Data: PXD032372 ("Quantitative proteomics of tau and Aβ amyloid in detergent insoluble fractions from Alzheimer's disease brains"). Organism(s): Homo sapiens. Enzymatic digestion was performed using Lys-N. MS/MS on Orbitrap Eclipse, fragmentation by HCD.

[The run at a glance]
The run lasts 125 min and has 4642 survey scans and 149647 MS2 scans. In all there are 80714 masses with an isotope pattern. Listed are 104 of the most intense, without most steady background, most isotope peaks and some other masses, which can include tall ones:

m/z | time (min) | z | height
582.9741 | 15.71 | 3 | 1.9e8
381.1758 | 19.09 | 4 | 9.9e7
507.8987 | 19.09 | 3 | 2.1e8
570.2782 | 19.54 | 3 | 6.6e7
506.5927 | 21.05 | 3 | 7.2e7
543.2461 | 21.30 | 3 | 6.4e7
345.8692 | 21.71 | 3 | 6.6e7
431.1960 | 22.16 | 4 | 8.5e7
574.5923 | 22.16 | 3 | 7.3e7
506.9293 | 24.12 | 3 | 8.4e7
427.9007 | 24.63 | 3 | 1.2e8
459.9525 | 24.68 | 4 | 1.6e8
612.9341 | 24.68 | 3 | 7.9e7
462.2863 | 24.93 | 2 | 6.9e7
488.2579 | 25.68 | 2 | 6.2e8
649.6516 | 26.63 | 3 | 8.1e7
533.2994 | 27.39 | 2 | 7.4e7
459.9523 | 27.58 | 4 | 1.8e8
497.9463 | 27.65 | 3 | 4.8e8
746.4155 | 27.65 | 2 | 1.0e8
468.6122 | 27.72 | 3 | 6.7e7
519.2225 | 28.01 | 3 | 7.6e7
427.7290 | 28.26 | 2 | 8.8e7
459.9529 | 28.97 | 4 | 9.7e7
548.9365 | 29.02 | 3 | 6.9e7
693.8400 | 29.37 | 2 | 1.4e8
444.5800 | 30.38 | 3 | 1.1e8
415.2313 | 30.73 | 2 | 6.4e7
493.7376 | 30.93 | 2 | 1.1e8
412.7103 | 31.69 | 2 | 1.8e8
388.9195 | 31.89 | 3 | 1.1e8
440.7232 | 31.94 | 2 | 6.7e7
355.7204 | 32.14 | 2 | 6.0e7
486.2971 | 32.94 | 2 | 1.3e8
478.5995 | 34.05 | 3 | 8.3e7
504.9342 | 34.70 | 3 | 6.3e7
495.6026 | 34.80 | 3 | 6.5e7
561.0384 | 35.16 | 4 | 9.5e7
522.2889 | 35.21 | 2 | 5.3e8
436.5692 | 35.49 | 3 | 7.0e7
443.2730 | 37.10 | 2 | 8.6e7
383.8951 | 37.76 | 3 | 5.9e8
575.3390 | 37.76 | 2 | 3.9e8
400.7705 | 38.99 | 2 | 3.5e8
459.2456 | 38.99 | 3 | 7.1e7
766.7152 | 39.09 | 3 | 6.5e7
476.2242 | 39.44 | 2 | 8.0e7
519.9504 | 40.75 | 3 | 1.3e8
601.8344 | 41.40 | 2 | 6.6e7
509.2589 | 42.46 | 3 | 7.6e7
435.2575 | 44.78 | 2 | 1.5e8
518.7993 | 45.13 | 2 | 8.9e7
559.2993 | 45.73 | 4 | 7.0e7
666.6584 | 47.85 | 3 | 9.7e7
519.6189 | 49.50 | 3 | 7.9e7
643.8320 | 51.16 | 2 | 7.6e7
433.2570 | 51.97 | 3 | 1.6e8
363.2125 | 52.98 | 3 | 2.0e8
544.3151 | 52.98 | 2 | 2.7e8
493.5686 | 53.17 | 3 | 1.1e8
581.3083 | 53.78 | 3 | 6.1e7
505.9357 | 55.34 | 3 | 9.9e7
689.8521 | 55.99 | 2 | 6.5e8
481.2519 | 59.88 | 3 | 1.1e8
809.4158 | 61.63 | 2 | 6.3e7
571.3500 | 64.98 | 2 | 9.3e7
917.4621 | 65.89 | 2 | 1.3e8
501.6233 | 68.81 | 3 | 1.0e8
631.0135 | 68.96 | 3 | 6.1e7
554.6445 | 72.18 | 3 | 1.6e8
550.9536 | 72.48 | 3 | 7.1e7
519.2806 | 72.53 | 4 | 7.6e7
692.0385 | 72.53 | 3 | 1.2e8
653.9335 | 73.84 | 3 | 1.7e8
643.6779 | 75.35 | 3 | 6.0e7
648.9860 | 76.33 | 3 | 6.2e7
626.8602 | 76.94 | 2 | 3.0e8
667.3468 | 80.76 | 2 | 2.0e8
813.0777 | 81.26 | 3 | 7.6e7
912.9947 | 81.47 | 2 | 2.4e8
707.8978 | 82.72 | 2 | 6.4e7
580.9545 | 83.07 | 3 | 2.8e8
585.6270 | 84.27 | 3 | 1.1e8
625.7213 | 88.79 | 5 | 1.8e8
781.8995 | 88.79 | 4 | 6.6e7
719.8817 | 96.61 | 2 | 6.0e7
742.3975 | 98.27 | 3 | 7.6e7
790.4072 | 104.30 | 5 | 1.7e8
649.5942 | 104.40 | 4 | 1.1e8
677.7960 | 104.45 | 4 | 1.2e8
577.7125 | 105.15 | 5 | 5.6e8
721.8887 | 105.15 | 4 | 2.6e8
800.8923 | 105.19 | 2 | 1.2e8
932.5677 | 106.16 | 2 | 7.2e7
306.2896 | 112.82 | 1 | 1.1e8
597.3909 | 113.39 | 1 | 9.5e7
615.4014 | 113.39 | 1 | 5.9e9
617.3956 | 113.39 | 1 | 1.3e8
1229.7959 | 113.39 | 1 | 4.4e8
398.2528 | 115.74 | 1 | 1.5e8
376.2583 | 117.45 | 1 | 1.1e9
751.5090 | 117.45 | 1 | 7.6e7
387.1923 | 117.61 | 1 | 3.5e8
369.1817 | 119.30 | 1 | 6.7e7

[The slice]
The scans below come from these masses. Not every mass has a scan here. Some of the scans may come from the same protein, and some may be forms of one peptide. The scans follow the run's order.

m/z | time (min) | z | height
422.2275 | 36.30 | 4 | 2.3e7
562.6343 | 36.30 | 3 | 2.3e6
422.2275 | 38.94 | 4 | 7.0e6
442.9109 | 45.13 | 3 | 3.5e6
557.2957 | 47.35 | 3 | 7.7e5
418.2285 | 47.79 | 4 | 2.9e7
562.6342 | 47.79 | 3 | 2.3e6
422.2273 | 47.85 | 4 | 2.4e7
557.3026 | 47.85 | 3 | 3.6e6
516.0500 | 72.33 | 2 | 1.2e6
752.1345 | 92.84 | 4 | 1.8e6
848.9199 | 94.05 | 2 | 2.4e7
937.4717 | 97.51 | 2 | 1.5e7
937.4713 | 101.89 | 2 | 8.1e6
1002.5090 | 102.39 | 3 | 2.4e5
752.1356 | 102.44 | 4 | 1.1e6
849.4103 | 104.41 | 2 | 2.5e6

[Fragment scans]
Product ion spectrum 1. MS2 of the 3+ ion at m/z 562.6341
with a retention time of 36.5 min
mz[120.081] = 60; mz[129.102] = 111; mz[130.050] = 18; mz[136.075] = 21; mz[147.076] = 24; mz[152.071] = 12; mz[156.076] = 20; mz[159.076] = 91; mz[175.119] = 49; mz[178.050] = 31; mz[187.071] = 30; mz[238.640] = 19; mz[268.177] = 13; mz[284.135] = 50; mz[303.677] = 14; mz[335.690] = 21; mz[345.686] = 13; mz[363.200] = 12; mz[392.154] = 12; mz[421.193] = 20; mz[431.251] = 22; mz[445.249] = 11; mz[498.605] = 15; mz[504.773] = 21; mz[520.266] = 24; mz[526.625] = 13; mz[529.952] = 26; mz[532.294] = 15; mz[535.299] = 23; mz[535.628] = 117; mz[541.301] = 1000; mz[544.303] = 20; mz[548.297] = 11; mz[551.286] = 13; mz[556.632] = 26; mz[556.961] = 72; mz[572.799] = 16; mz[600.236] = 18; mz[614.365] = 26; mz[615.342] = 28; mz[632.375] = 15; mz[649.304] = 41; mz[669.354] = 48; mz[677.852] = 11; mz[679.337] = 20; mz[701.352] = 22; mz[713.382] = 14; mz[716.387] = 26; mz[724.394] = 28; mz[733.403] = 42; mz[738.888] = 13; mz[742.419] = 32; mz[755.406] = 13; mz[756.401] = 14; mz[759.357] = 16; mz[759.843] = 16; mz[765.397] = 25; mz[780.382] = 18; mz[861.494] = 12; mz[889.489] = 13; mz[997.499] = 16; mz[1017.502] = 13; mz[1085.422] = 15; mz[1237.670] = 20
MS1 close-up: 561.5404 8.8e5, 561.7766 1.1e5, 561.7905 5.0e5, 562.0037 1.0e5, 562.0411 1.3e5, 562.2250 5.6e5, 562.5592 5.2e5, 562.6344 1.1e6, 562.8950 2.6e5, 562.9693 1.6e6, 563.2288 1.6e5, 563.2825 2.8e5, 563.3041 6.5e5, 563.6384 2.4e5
What each peak is:
175.12,y_1
701.35,y_11^2
614.37,b_5
742.42,b_6
889.49,b_7
445.25,b_7^2
756.40,b_12^2
679.34,y_5-17
780.38,y_6-17
669.35,y_11-64^2
268.18,b_2-17
363.20,b_6-17^2
861.49,a_7
541.30,p-64^3
556.63,p-18^3
556.96,p-17^3
120.08,imm(F)
Call: KRISEQFTAM(+15.99)FRR
Match probability: 0.90
Close rivals: none in contention
From: Tubulin beta-2A chain (TUBB2A, Q13885) (or a close relative)

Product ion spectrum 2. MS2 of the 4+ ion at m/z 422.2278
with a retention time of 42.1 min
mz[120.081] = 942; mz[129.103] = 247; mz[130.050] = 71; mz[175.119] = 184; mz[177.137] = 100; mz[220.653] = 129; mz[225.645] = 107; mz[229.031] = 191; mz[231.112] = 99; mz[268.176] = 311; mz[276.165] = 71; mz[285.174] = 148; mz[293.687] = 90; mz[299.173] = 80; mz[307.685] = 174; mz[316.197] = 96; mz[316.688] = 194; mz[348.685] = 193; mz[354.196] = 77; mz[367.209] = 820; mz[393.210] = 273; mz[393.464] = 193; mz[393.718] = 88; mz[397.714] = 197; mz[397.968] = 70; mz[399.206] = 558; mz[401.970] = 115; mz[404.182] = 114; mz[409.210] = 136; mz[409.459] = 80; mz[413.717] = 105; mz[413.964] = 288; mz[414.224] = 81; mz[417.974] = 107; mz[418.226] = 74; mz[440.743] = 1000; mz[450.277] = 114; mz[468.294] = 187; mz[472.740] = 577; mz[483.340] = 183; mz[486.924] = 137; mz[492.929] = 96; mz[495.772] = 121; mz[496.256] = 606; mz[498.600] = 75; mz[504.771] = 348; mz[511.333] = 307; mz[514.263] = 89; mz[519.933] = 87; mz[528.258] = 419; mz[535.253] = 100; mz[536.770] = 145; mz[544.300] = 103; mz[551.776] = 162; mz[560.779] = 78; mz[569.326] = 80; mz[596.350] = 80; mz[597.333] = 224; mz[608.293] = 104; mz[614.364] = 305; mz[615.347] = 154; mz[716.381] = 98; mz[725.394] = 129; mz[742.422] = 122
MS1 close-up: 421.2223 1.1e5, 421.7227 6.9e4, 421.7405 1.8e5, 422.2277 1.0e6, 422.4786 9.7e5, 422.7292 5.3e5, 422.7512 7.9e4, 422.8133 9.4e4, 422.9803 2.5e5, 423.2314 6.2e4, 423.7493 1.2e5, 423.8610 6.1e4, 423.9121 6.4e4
The same neutral mass as scan 1, at another charge, but 6 min later. Shared peaks include scan 1's b_5, b_6 and y_1.
What each peak is:
175.12,y_1
348.69,y_5^2
399.21,y_6^2
472.74,y_7^2
536.77,y_8^2
519.93,y_12^3
614.36,b_5
307.69,b_5^2
742.42,b_6
495.77,b_8^2
608.29,y_4-17
367.21,y_6-64^2
440.74,y_7-64^2
504.77,y_8-64^2
528.26,y_8-17^2
268.18,b_2-17
468.29,b_4-17
596.35,b_5-18
597.33,b_5-17
299.17,b_5-17^2
725.39,b_6-17
417.97,p-17^4
120.08,imm(F)
418.23,p-17^4 M+1
Call: KRISEQFTAM(+15.99)FRR
Match probability: 0.99
Close rivals: none in contention
From: Tubulin beta-2A chain (TUBB2A, Q13885) (or a close relative)

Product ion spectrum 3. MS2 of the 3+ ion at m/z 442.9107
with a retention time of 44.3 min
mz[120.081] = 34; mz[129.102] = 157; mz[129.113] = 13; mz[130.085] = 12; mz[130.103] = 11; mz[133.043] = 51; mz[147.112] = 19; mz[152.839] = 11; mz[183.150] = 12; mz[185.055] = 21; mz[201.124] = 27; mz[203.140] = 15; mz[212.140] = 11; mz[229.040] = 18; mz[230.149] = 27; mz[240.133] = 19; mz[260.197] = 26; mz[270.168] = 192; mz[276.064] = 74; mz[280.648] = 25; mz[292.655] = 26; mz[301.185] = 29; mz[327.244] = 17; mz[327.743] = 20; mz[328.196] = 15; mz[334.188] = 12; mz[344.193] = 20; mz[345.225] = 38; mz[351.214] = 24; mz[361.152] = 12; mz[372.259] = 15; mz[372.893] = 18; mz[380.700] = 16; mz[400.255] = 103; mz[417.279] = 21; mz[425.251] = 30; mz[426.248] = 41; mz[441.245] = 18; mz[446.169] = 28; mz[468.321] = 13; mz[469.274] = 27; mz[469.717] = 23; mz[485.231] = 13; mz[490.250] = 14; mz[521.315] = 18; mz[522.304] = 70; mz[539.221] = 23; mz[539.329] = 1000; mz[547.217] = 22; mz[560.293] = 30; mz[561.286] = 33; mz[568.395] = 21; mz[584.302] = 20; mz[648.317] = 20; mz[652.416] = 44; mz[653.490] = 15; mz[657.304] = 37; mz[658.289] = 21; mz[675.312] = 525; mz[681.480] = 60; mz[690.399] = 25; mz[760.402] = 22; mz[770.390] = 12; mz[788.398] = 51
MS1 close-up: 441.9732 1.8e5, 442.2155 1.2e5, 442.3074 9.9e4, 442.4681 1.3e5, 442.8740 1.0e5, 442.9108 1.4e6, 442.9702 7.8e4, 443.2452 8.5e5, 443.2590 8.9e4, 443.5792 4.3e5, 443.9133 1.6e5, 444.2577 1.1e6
What each peak is:
345.23,y_3
539.33,y_5
270.17,y_5^2
652.42,y_6
230.15,b_2
301.19,b_3
400.26,b_4
280.65,b_5^2
675.31,b_6
788.40,b_7
328.20,y_3-17
425.25,y_4-17
522.30,y_5-17
212.14,b_2-18
657.30,b_6-18
658.29,b_6-17
770.39,b_7-18
561.29,b_10-17^2
372.26,a_4
760.40,a_7
276.06,internal-C(+57.02)D
351.21,internal-PPR
446.17,internal-AVC(+57.02)D
129.11,imm(R)
133.04,imm(C(cam))
Call: KTAVC(+57.02)DIPPRGL
Match probability: 0.99
Close rivals: none in contention
From: Tubulin beta-2A chain (TUBB2A, Q13885) (or a close relative)

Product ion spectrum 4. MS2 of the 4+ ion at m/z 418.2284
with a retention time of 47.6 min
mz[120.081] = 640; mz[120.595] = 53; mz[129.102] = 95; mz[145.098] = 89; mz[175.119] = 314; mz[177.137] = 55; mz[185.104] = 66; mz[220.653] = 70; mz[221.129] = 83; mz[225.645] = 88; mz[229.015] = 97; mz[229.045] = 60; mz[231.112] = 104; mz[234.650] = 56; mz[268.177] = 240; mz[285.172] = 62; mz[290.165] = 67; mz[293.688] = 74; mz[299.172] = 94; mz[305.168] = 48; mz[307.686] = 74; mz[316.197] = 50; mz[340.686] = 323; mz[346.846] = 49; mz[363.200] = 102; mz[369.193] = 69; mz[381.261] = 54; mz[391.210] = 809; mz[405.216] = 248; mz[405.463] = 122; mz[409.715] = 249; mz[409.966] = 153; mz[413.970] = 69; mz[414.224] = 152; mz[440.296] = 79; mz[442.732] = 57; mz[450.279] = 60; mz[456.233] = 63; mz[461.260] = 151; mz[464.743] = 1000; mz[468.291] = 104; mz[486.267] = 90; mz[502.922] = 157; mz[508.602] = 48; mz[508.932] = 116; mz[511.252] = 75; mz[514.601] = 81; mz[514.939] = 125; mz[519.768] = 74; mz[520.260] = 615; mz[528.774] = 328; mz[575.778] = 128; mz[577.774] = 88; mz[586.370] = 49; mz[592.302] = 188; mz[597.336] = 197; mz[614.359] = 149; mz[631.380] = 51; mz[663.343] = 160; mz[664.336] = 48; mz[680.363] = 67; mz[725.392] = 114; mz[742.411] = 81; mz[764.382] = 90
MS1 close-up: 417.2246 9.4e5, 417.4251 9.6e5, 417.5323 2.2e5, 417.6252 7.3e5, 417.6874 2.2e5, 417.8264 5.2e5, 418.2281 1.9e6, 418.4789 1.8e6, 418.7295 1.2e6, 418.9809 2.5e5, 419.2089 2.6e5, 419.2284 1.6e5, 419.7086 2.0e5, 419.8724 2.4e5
Against scan 1, this peptide measures about 16.00 Da lighter. Shared peaks include scan 1's b_5, b_6 and y_1.
What each peak is:
175.12,y_1
305.17,y_4^2
680.36,y_5
340.69,y_5^2
391.21,y_6^2
464.74,y_7^2
528.77,y_8^2
514.60,y_12^3
614.36,b_5
307.69,b_5^2
742.41,b_6
461.26,y_3-17
592.30,y_4-17
663.34,y_5-17
764.38,y_6-17
456.23,y_7-17^2
519.77,y_8-18^2
520.26,y_8-17^2
268.18,b_2-17
381.26,b_3-17
468.29,b_4-17
234.65,b_4-17^2
597.34,b_5-17
299.17,b_5-17^2
725.39,b_6-17
363.20,b_6-17^2
586.37,a_5
413.97,p-17^4
486.27,internal-RISE
120.08,imm(F)
514.94,y_12^3 M+1
Call: KRISEQFTAMFRR
Match probability: 0.99
Close rivals: none in contention
From: Tubulin beta-2A chain (TUBB2A, Q13885) (or a close relative)

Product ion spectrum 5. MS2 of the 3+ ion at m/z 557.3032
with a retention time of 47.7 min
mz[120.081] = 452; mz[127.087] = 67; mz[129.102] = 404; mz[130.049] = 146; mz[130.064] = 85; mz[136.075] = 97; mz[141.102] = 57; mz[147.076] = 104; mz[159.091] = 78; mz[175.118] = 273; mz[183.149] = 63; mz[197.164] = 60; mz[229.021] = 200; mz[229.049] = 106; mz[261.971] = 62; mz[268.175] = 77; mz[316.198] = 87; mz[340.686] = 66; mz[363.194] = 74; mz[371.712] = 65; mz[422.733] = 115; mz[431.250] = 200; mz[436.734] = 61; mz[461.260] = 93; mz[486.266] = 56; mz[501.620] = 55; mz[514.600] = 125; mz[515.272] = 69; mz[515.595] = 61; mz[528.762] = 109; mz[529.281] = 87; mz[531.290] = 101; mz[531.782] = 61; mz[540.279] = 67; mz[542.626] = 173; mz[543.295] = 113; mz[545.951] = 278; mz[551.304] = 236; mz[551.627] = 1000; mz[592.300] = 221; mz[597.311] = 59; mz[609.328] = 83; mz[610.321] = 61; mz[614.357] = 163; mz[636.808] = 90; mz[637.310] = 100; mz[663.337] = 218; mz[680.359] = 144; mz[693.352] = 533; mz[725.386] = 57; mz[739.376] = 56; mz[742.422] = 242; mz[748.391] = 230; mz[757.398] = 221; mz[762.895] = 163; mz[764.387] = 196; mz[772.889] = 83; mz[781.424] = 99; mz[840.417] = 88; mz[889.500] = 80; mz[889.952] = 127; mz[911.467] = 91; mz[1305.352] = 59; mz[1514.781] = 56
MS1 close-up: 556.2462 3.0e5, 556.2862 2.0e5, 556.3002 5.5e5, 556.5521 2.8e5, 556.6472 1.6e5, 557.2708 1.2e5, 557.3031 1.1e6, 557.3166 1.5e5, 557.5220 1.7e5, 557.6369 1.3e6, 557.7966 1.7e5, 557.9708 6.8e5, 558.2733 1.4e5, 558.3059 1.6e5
The same neutral mass as scan 4, at another charge and at about the same time. Shared peaks include that scan's b_5, b_6, y_1, y_5, y_5^2 and y_12^3.
What each peak is:
175.12,y_1
609.33,y_4
680.36,y_5
340.69,y_5^2
781.42,y_6
636.81,y_10^2
693.35,y_11^2
514.60,y_12^3
614.36,b_5
742.42,b_6
371.71,b_6^2
889.50,b_7
531.29,b_9^2
748.39,b_12^2
461.26,y_3-17
592.30,y_4-17
663.34,y_5-17
764.39,y_6-17
911.47,y_7-17
762.90,y_12-17^2
268.18,b_2-17
725.39,b_6-17
363.19,b_6-17^2
436.73,b_7-17^2
739.38,b_12-18^2
551.30,p-18^3
551.63,p-17^3
486.27,internal-RISE
120.08,imm(F)
637.31,y_10^2 M+1
Call: KRISEQFTAMFRR
Match probability: 0.99
Close rivals: none in contention
From: Tubulin beta-2A chain (TUBB2A, Q13885) (or a close relative)

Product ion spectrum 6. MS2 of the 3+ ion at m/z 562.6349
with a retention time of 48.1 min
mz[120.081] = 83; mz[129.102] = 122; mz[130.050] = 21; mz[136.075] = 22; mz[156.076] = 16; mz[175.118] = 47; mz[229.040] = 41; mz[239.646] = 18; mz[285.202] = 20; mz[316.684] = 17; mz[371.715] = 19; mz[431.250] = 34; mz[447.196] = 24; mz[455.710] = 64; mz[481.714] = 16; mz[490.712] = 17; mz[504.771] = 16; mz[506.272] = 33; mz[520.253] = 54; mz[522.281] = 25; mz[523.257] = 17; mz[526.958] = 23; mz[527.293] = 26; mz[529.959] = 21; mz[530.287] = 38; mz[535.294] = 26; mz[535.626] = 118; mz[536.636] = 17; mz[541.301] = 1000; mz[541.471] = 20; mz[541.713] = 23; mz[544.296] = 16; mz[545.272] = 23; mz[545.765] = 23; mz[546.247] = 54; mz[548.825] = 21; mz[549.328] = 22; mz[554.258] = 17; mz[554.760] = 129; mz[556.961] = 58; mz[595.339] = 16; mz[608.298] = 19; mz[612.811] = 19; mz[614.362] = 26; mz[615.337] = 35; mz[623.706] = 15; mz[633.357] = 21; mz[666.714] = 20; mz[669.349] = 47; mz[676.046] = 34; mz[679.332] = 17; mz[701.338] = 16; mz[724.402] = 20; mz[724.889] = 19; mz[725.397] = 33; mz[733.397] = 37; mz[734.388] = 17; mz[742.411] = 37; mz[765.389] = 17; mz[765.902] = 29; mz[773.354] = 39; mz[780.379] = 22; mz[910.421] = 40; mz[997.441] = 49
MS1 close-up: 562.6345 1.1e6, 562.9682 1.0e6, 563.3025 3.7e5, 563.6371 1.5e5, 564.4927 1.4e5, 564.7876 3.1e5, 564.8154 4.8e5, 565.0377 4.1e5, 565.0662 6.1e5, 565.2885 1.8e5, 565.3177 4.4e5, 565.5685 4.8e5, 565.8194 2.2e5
The same neutral mass as scan 2, at another charge, but 6 min later. Shared peaks include that scan's b_5, b_6 and y_1.
What each peak is:
175.12,y_1
239.65,y_3^2
701.34,y_11^2
285.20,b_2
614.36,b_5
742.41,b_6
371.72,b_6^2
608.30,y_4-17
679.33,y_5-17
780.38,y_6-17
724.40,b_6-18
725.40,b_6-17
522.28,b_9-18^2
669.35,b_11-18^2
541.30,p-64^3
556.96,p-17^3
120.08,imm(F)
Call: KRISEQFTAM(+15.99)FRR
Match probability: 0.90
Close rivals: none in contention
From: Tubulin beta-2A chain (TUBB2A, Q13885) (or a close relative)

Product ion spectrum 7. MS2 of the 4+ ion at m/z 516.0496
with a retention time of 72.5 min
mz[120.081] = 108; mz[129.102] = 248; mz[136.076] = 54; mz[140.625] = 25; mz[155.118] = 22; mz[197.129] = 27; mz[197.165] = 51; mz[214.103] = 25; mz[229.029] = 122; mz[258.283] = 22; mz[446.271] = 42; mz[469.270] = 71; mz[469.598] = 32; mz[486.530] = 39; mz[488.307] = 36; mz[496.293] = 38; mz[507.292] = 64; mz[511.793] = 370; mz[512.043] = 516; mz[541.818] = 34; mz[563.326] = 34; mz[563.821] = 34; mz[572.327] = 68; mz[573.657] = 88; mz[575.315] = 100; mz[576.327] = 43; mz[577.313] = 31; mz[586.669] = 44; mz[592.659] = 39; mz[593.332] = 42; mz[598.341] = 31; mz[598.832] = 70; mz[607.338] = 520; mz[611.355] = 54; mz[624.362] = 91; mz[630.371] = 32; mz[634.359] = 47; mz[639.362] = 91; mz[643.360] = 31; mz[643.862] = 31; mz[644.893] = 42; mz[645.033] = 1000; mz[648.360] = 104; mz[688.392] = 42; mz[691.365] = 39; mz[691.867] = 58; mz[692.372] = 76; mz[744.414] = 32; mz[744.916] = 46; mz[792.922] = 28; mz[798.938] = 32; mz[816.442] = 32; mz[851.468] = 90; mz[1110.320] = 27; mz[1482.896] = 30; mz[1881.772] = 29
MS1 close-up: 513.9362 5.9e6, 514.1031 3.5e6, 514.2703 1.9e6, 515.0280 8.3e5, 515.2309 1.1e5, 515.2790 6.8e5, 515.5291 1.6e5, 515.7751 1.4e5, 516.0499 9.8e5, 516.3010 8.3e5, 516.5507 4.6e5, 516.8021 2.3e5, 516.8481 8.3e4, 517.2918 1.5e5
What each peak is:
446.27,y_4
575.32,y_5
688.39,y_6
851.47,y_7
469.27,y_11^3
573.66,y_14^3
607.34,y_15^3
645.03,y_16^3
496.29,b_12^3
639.36,b_6-17
511.79,p-17^4
136.08,imm(Y)
512.04,p-17^4 M+1
Call: KLTALERRIEYIEARVT
Match probability: 0.95
Close rivals: none in contention
From: Protein BRICK1 (BRK1, Q8WUW1)

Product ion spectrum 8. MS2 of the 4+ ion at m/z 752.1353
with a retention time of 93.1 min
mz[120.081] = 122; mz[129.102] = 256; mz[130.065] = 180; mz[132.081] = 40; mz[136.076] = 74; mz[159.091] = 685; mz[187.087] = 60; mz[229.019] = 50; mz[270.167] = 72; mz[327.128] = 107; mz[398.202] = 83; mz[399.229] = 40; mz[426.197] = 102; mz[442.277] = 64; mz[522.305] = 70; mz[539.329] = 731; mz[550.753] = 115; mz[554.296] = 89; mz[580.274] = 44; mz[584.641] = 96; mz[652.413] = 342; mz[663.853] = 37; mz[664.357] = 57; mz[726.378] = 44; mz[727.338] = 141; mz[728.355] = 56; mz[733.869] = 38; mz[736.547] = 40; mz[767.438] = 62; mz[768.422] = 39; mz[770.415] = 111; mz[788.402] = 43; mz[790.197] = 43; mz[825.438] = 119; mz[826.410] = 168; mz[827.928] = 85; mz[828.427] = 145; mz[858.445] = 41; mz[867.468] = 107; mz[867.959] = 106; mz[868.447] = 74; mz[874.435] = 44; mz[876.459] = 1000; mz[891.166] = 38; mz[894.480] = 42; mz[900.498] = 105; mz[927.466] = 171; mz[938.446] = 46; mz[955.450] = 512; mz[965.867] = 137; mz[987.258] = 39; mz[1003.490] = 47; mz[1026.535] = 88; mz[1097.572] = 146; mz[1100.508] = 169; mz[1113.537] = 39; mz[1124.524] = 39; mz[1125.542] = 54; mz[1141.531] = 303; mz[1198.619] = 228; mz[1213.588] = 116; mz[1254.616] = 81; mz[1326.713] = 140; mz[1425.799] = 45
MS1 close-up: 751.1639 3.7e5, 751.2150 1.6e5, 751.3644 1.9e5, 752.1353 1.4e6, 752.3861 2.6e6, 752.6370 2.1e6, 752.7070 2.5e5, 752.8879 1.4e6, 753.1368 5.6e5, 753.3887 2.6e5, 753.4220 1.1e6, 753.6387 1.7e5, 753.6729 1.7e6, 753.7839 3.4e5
Against scan 3, the neutral mass is about 1678.80 Da heavier. The peaks in common include scan 3's y_5, y_5^2 and y_6.
What each peak is:
442.28,y_4
539.33,y_5
270.17,y_5^2
652.41,y_6
767.44,y_7
927.47,y_8
1026.54,y_9
1097.57,y_10
1198.62,y_11
1326.71,y_12
663.85,y_12^2
1425.80,y_13
770.42,y_14^2
827.93,y_15^2
876.46,y_16^2
584.64,y_16^3
580.27,b_5
727.34,b_6
826.41,b_7
955.45,b_8
1141.53,b_9
1254.62,b_10
522.31,y_5-17
1113.54,a_9
327.13,internal-PN(+0.98)N
426.20,internal-PN(+0.98)NV
120.08,imm(F)
136.08,imm(Y)
159.09,imm(W)
664.36,y_12^2 M+1
828.43,y_15^2 M+1
Call: KNSSYFVEWIPN(+0.98)NVKTAVC(+57.02)DIPPRGL
Match probability: 0.90
Close rivals: KNSSYFVEWIPNN(+0.98)VKTAVC(+57.02)DIPPRGL [0.05]
The site of the modification is ambiguous.
From: Tubulin beta-2A chain (TUBB2A, Q13885) (or a close relative)

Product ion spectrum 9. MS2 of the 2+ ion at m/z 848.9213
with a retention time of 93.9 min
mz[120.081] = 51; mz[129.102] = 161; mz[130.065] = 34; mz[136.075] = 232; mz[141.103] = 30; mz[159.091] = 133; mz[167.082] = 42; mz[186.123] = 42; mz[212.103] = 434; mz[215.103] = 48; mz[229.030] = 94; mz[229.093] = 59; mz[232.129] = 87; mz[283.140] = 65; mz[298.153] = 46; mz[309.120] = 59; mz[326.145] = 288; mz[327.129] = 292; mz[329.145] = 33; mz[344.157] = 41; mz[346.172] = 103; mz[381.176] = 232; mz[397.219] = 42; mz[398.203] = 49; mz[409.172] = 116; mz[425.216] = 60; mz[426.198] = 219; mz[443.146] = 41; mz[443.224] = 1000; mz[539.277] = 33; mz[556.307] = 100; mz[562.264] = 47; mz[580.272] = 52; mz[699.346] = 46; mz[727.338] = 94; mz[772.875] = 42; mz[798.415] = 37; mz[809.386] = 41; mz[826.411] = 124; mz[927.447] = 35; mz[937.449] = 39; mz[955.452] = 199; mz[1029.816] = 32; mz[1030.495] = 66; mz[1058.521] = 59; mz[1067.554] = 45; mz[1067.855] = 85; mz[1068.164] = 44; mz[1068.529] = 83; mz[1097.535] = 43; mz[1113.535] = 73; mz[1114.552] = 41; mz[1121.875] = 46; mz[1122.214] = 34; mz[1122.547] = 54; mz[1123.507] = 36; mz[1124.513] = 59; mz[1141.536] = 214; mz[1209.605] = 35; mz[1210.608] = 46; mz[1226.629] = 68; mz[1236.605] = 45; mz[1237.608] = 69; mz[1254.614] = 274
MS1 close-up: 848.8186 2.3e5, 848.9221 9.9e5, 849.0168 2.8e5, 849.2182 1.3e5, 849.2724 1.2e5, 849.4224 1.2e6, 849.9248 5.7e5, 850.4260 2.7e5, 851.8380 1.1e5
Against scan 8, this peptide measures about 1308.68 Da lighter. The peaks in common include that scan's b_5, b_6, b_7, b_8, b_9 and b_10.
What each peak is:
232.13,y_2
346.17,y_3
443.22,y_4
556.31,y_5
580.27,b_5
727.34,b_6
826.41,b_7
955.45,b_8
1141.54,b_9
1254.61,b_10
215.10,y_2-17
329.15,y_3-17
425.22,y_4-18
426.20,y_4-17
539.28,y_5-17
562.26,b_5-18
809.39,b_7-17
937.45,b_8-18
1124.51,b_9-17
1236.61,b_10-18
699.35,a_6
798.42,a_7
1113.54,a_9
212.10,internal-PN
229.09,internal-NN
326.15,internal-PNN
120.08,imm(F)
136.08,imm(Y)
159.09,imm(W)
Call: KNSSYFVEWIPNNV
Match probability: 0.99
Close rivals: none in contention
From: Tubulin beta-2A chain (TUBB2A, Q13885) (or a close relative)

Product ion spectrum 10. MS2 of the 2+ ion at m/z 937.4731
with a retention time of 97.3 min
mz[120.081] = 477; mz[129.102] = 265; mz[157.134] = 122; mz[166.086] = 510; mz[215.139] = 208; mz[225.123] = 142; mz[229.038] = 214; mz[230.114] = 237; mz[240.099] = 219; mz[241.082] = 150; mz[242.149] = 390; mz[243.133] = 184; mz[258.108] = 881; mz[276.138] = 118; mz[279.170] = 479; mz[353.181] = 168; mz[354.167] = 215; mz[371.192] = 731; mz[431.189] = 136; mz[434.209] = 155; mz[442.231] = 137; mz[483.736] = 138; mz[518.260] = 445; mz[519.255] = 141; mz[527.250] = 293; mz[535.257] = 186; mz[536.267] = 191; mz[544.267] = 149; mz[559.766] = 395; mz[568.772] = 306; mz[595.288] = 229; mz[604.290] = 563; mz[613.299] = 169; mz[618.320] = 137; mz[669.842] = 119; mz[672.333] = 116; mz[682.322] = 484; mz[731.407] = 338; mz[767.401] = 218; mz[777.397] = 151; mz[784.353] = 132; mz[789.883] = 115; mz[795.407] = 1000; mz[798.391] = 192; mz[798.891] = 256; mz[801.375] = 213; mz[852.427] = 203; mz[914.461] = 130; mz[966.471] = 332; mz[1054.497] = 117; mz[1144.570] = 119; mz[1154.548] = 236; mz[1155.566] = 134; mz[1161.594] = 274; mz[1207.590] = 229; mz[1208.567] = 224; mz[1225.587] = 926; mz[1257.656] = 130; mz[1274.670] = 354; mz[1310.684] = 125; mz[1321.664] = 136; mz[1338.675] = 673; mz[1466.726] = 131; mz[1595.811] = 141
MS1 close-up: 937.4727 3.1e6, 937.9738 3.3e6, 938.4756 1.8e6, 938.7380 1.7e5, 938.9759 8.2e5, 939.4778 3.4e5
What each peak is:
166.09,y_1
279.17,y_2
536.27,y_4
276.14,b_2
434.21,b_4
535.26,b_5
682.32,b_6
795.41,b_7
852.43,b_8
966.47,b_9
483.74,b_9^2
527.25,b_10^2
1154.55,b_11
1225.59,b_12
613.30,b_12^2
1338.68,b_13
669.84,b_13^2
1466.73,b_14
798.39,b_15^2
518.26,y_4-18
618.32,b_6-64
731.41,b_7-64
777.40,b_7-18
568.77,b_11-18^2
1161.59,b_12-64
1207.59,b_12-18
1208.57,b_12-17
604.29,b_12-18^2
1274.67,b_13-64
1321.66,b_13-17
789.88,b_15-17^2
1310.68,a_13
215.14,internal-EL-28
225.12,internal-EL-18
230.11,internal-QE-28
240.10,internal-QE-18
242.15,internal-IQ
243.13,internal-EL
258.11,internal-QE
353.18,internal-IQE-18
371.19,internal-IQE
442.23,internal-AIQE
120.08,imm(F)
798.89,b_15^2 M+1
Call: KM(+15.99)SATFIGNSTAIQELF
Match probability: 0.60
Close rivals: KM(+15.99)ASTFIGNSTAIQELF [0.25]; KMSSTFIGNSTAIQELF [0.15]
The fragments do not clearly separate these candidates.
From: Tubulin beta-2A chain (TUBB2A, Q13885) (or a close relative), if the peptide is right

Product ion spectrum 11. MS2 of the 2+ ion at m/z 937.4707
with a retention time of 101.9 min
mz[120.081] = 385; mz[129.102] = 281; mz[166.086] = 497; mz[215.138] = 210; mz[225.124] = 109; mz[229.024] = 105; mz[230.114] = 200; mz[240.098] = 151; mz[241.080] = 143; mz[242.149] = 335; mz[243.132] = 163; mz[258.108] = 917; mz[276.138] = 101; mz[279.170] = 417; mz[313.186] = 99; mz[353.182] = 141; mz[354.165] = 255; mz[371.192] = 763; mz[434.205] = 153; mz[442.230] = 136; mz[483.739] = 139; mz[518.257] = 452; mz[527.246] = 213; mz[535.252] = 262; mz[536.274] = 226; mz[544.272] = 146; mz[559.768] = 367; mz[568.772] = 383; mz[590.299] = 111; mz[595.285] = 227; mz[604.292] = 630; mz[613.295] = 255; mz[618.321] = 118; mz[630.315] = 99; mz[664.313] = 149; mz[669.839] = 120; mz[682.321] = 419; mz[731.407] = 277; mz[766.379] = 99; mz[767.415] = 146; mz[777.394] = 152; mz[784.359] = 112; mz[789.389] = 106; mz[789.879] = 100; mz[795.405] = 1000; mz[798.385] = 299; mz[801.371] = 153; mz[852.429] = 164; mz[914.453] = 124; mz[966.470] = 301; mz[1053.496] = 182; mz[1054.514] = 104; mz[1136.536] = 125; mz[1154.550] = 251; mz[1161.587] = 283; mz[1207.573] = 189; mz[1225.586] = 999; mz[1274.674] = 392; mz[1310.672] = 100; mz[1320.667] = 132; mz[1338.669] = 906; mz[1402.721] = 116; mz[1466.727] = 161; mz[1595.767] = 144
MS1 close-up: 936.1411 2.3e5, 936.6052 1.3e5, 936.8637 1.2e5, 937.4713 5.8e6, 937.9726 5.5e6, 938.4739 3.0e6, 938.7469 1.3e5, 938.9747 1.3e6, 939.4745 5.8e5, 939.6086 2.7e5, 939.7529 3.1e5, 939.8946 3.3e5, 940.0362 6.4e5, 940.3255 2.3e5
What each peak is:
166.09,y_1
279.17,y_2
536.27,y_4
276.14,b_2
434.21,b_4
535.25,b_5
682.32,b_6
795.41,b_7
852.43,b_8
966.47,b_9
483.74,b_9^2
1053.50,b_10
1154.55,b_11
1225.59,b_12
613.30,b_12^2
1338.67,b_13
669.84,b_13^2
1466.73,b_14
1595.77,b_15
798.39,b_15^2
518.26,y_4-18
618.32,b_6-64
664.31,b_6-18
731.41,b_7-64
777.39,b_7-18
1136.54,b_11-18
568.77,b_11-18^2
1161.59,b_12-64
1207.57,b_12-18
604.29,b_12-18^2
1274.67,b_13-64
1320.67,b_13-18
1402.72,b_14-64
789.39,b_15-18^2
789.88,b_15-17^2
767.42,a_7
1310.67,a_13
215.14,internal-EL-28
225.12,internal-EL-18
230.11,internal-QE-28
240.10,internal-QE-18
242.15,internal-IQ
243.13,internal-EL
258.11,internal-QE
313.19,internal-AIQ
353.18,internal-IQE-18
371.19,internal-IQE
442.23,internal-AIQE
120.08,imm(F)
Call: KM(+15.99)SATFIGNSTAIQELF
Match probability: 0.55
Close rivals: KM(+15.99)ASTFIGNSTAIQELF [0.25]; KMSSTFIGNSTAIQELF [0.20]
The fragments do not clearly separate these candidates.
From: Tubulin beta-2A chain (TUBB2A, Q13885) (or a close relative), if the peptide is right

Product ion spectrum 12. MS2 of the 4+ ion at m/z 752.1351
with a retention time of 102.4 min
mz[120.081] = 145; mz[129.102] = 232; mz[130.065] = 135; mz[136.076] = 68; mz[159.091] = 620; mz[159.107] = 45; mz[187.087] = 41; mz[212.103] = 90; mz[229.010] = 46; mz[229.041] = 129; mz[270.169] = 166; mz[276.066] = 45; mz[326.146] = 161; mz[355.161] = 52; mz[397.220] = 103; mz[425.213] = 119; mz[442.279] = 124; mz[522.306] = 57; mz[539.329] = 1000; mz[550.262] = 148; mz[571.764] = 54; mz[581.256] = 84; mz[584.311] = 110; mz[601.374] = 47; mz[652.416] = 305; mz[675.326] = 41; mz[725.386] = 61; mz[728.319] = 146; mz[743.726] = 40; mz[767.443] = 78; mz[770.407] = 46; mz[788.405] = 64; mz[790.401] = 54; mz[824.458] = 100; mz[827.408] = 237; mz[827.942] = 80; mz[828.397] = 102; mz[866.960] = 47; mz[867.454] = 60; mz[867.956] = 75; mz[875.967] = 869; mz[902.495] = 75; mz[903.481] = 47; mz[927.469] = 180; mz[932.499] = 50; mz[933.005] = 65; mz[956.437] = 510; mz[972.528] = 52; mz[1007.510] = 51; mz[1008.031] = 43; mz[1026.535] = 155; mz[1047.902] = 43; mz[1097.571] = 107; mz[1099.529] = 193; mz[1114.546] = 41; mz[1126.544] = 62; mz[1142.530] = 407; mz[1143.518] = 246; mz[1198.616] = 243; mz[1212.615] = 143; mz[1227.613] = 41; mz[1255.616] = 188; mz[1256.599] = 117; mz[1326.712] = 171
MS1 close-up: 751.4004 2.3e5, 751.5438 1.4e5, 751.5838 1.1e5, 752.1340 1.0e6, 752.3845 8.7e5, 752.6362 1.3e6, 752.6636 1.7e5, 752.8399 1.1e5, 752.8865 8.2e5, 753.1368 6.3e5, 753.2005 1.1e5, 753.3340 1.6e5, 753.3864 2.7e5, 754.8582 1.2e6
The same precursor as scan 8, but 9 min later. A modification may sit on another residue here, which would move the fragments between the two sites. Shared peaks include scan 8's y_6, y_7, y_8, y_9, y_10, y_11, y_12 and y_14^2.
What each peak is:
442.28,y_4
539.33,y_5
270.17,y_5^2
652.42,y_6
767.44,y_7
927.47,y_8
1026.54,y_9
1097.57,y_10
1198.62,y_11
1326.71,y_12
770.41,y_14^2
875.97,y_16^2
584.31,y_16^3
932.50,y_17^2
581.26,b_5
728.32,b_6
827.41,b_7
956.44,b_8
1142.53,b_9
571.76,b_9^2
1255.62,b_10
522.31,y_5-17
866.96,y_16-18^2
867.45,y_16-17^2
212.10,internal-PN
276.07,internal-C(+57.02)D
326.15,internal-PNN
425.21,internal-PNNV
120.08,imm(F)
136.08,imm(Y)
159.09,imm(W)
867.96,y_16-17^2 M+1
933.01,y_17^2 M+1
Call: KN(+0.98)SSYFVEWIPNNVKTAVC(+57.02)DIPPRGL
Match probability: 0.95
Close rivals: none in contention
From: Tubulin beta-2A chain (TUBB2A, Q13885) (or a close relative)

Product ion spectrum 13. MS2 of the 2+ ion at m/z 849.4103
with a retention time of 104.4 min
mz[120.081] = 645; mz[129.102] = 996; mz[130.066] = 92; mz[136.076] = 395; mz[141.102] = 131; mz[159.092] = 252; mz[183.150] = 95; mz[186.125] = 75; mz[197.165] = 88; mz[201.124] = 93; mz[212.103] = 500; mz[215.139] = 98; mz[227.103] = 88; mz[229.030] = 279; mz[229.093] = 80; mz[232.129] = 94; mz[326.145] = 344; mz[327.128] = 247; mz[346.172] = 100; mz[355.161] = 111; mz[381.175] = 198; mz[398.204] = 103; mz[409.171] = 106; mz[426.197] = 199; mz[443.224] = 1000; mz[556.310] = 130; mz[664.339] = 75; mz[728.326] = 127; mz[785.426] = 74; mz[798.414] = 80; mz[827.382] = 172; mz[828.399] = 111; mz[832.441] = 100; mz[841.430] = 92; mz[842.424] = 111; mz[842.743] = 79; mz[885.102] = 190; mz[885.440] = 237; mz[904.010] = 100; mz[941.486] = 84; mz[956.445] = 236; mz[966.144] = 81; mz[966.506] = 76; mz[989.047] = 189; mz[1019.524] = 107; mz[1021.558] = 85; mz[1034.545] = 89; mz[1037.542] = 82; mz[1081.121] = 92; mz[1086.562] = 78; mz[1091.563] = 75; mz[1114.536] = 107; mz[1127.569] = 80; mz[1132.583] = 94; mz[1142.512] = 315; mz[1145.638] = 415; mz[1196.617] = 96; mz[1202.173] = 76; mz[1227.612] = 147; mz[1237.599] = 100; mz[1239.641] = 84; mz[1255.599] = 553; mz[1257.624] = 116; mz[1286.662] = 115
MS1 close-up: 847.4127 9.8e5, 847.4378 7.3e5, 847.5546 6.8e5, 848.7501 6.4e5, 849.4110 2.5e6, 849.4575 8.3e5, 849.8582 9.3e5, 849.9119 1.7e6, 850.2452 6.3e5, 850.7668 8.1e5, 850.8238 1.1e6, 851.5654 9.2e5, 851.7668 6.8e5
Against scan 9, the neutral mass is about 0.98 Da heavier. The peaks in common include scan 9's y_2, y_3, y_4 and y_5. Shifted by that mass: that scan's b_6 to 728.33, b_8 to 956.45, b_9 to 1142.51, b_10 to 1255.60.
What each peak is:
232.13,y_2
346.17,y_3
443.22,y_4
556.31,y_5
728.33,b_6
956.45,b_8
1142.51,b_9
1255.60,b_10
426.20,y_4-17
227.10,b_2-17
1237.60,b_10-18
1227.61,a_10
326.15,internal-PNN
120.08,imm(F)
136.08,imm(Y)
159.09,imm(W)
Call: KN(+0.98)SSYFVEWIPNNV
Match probability: 0.95
Close rivals: none in contention
From: Tubulin beta-2A chain (TUBB2A, Q13885) (or a close relative)

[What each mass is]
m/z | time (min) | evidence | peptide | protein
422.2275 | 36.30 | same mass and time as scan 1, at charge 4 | KRISEQFTAM(+15.99)FRR | TUBB2A (or a close relative)
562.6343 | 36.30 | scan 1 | KRISEQFTAM(+15.99)FRR | TUBB2A (or a close relative)
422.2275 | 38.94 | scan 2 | KRISEQFTAM(+15.99)FRR | TUBB2A (or a close relative)
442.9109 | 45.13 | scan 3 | KTAVC(+57.02)DIPPRGL | TUBB2A (or a close relative)
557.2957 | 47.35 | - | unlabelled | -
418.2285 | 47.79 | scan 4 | KRISEQFTAMFRR | TUBB2A (or a close relative)
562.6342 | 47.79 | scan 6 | KRISEQFTAM(+15.99)FRR | TUBB2A (or a close relative)
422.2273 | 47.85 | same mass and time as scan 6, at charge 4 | KRISEQFTAM(+15.99)FRR | TUBB2A (or a close relative)
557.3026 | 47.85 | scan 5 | KRISEQFTAMFRR | TUBB2A (or a close relative)
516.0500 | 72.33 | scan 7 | KLTALERRIEYIEARVT | BRK1
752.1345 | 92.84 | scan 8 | KNSSYFVEWIPN(+0.98)NVKTAVC(+57.02)DIPPRGL (site uncertain) | TUBB2A (or a close relative)
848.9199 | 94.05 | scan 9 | KNSSYFVEWIPNNV | TUBB2A (or a close relative)
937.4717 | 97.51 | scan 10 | KM(+15.99)SATFIGNSTAIQELF (uncertain) | TUBB2A (or a close relative), if the peptide is right
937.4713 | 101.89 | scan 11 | KM(+15.99)SATFIGNSTAIQELF (uncertain) | TUBB2A (or a close relative), if the peptide is right
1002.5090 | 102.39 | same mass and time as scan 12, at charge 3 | KN(+0.98)SSYFVEWIPNNVKTAVC(+57.02)DIPPRGL | TUBB2A (or a close relative)
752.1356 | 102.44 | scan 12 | KN(+0.98)SSYFVEWIPNNVKTAVC(+57.02)DIPPRGL | TUBB2A (or a close relative)
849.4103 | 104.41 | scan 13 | KN(+0.98)SSYFVEWIPNNV | TUBB2A (or a close relative)

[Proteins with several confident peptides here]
- Scans 1, 2, 3, 4, 5, 6, 8, 9, 12 and 13: 4 peptides of Tubulin beta-2A chain (TUBB2A, Q13885). These scans cover residues 336-361 and 379-391 of its 445 residues. Each could also come from a close relative. Scans 10 and 11 may belong here too.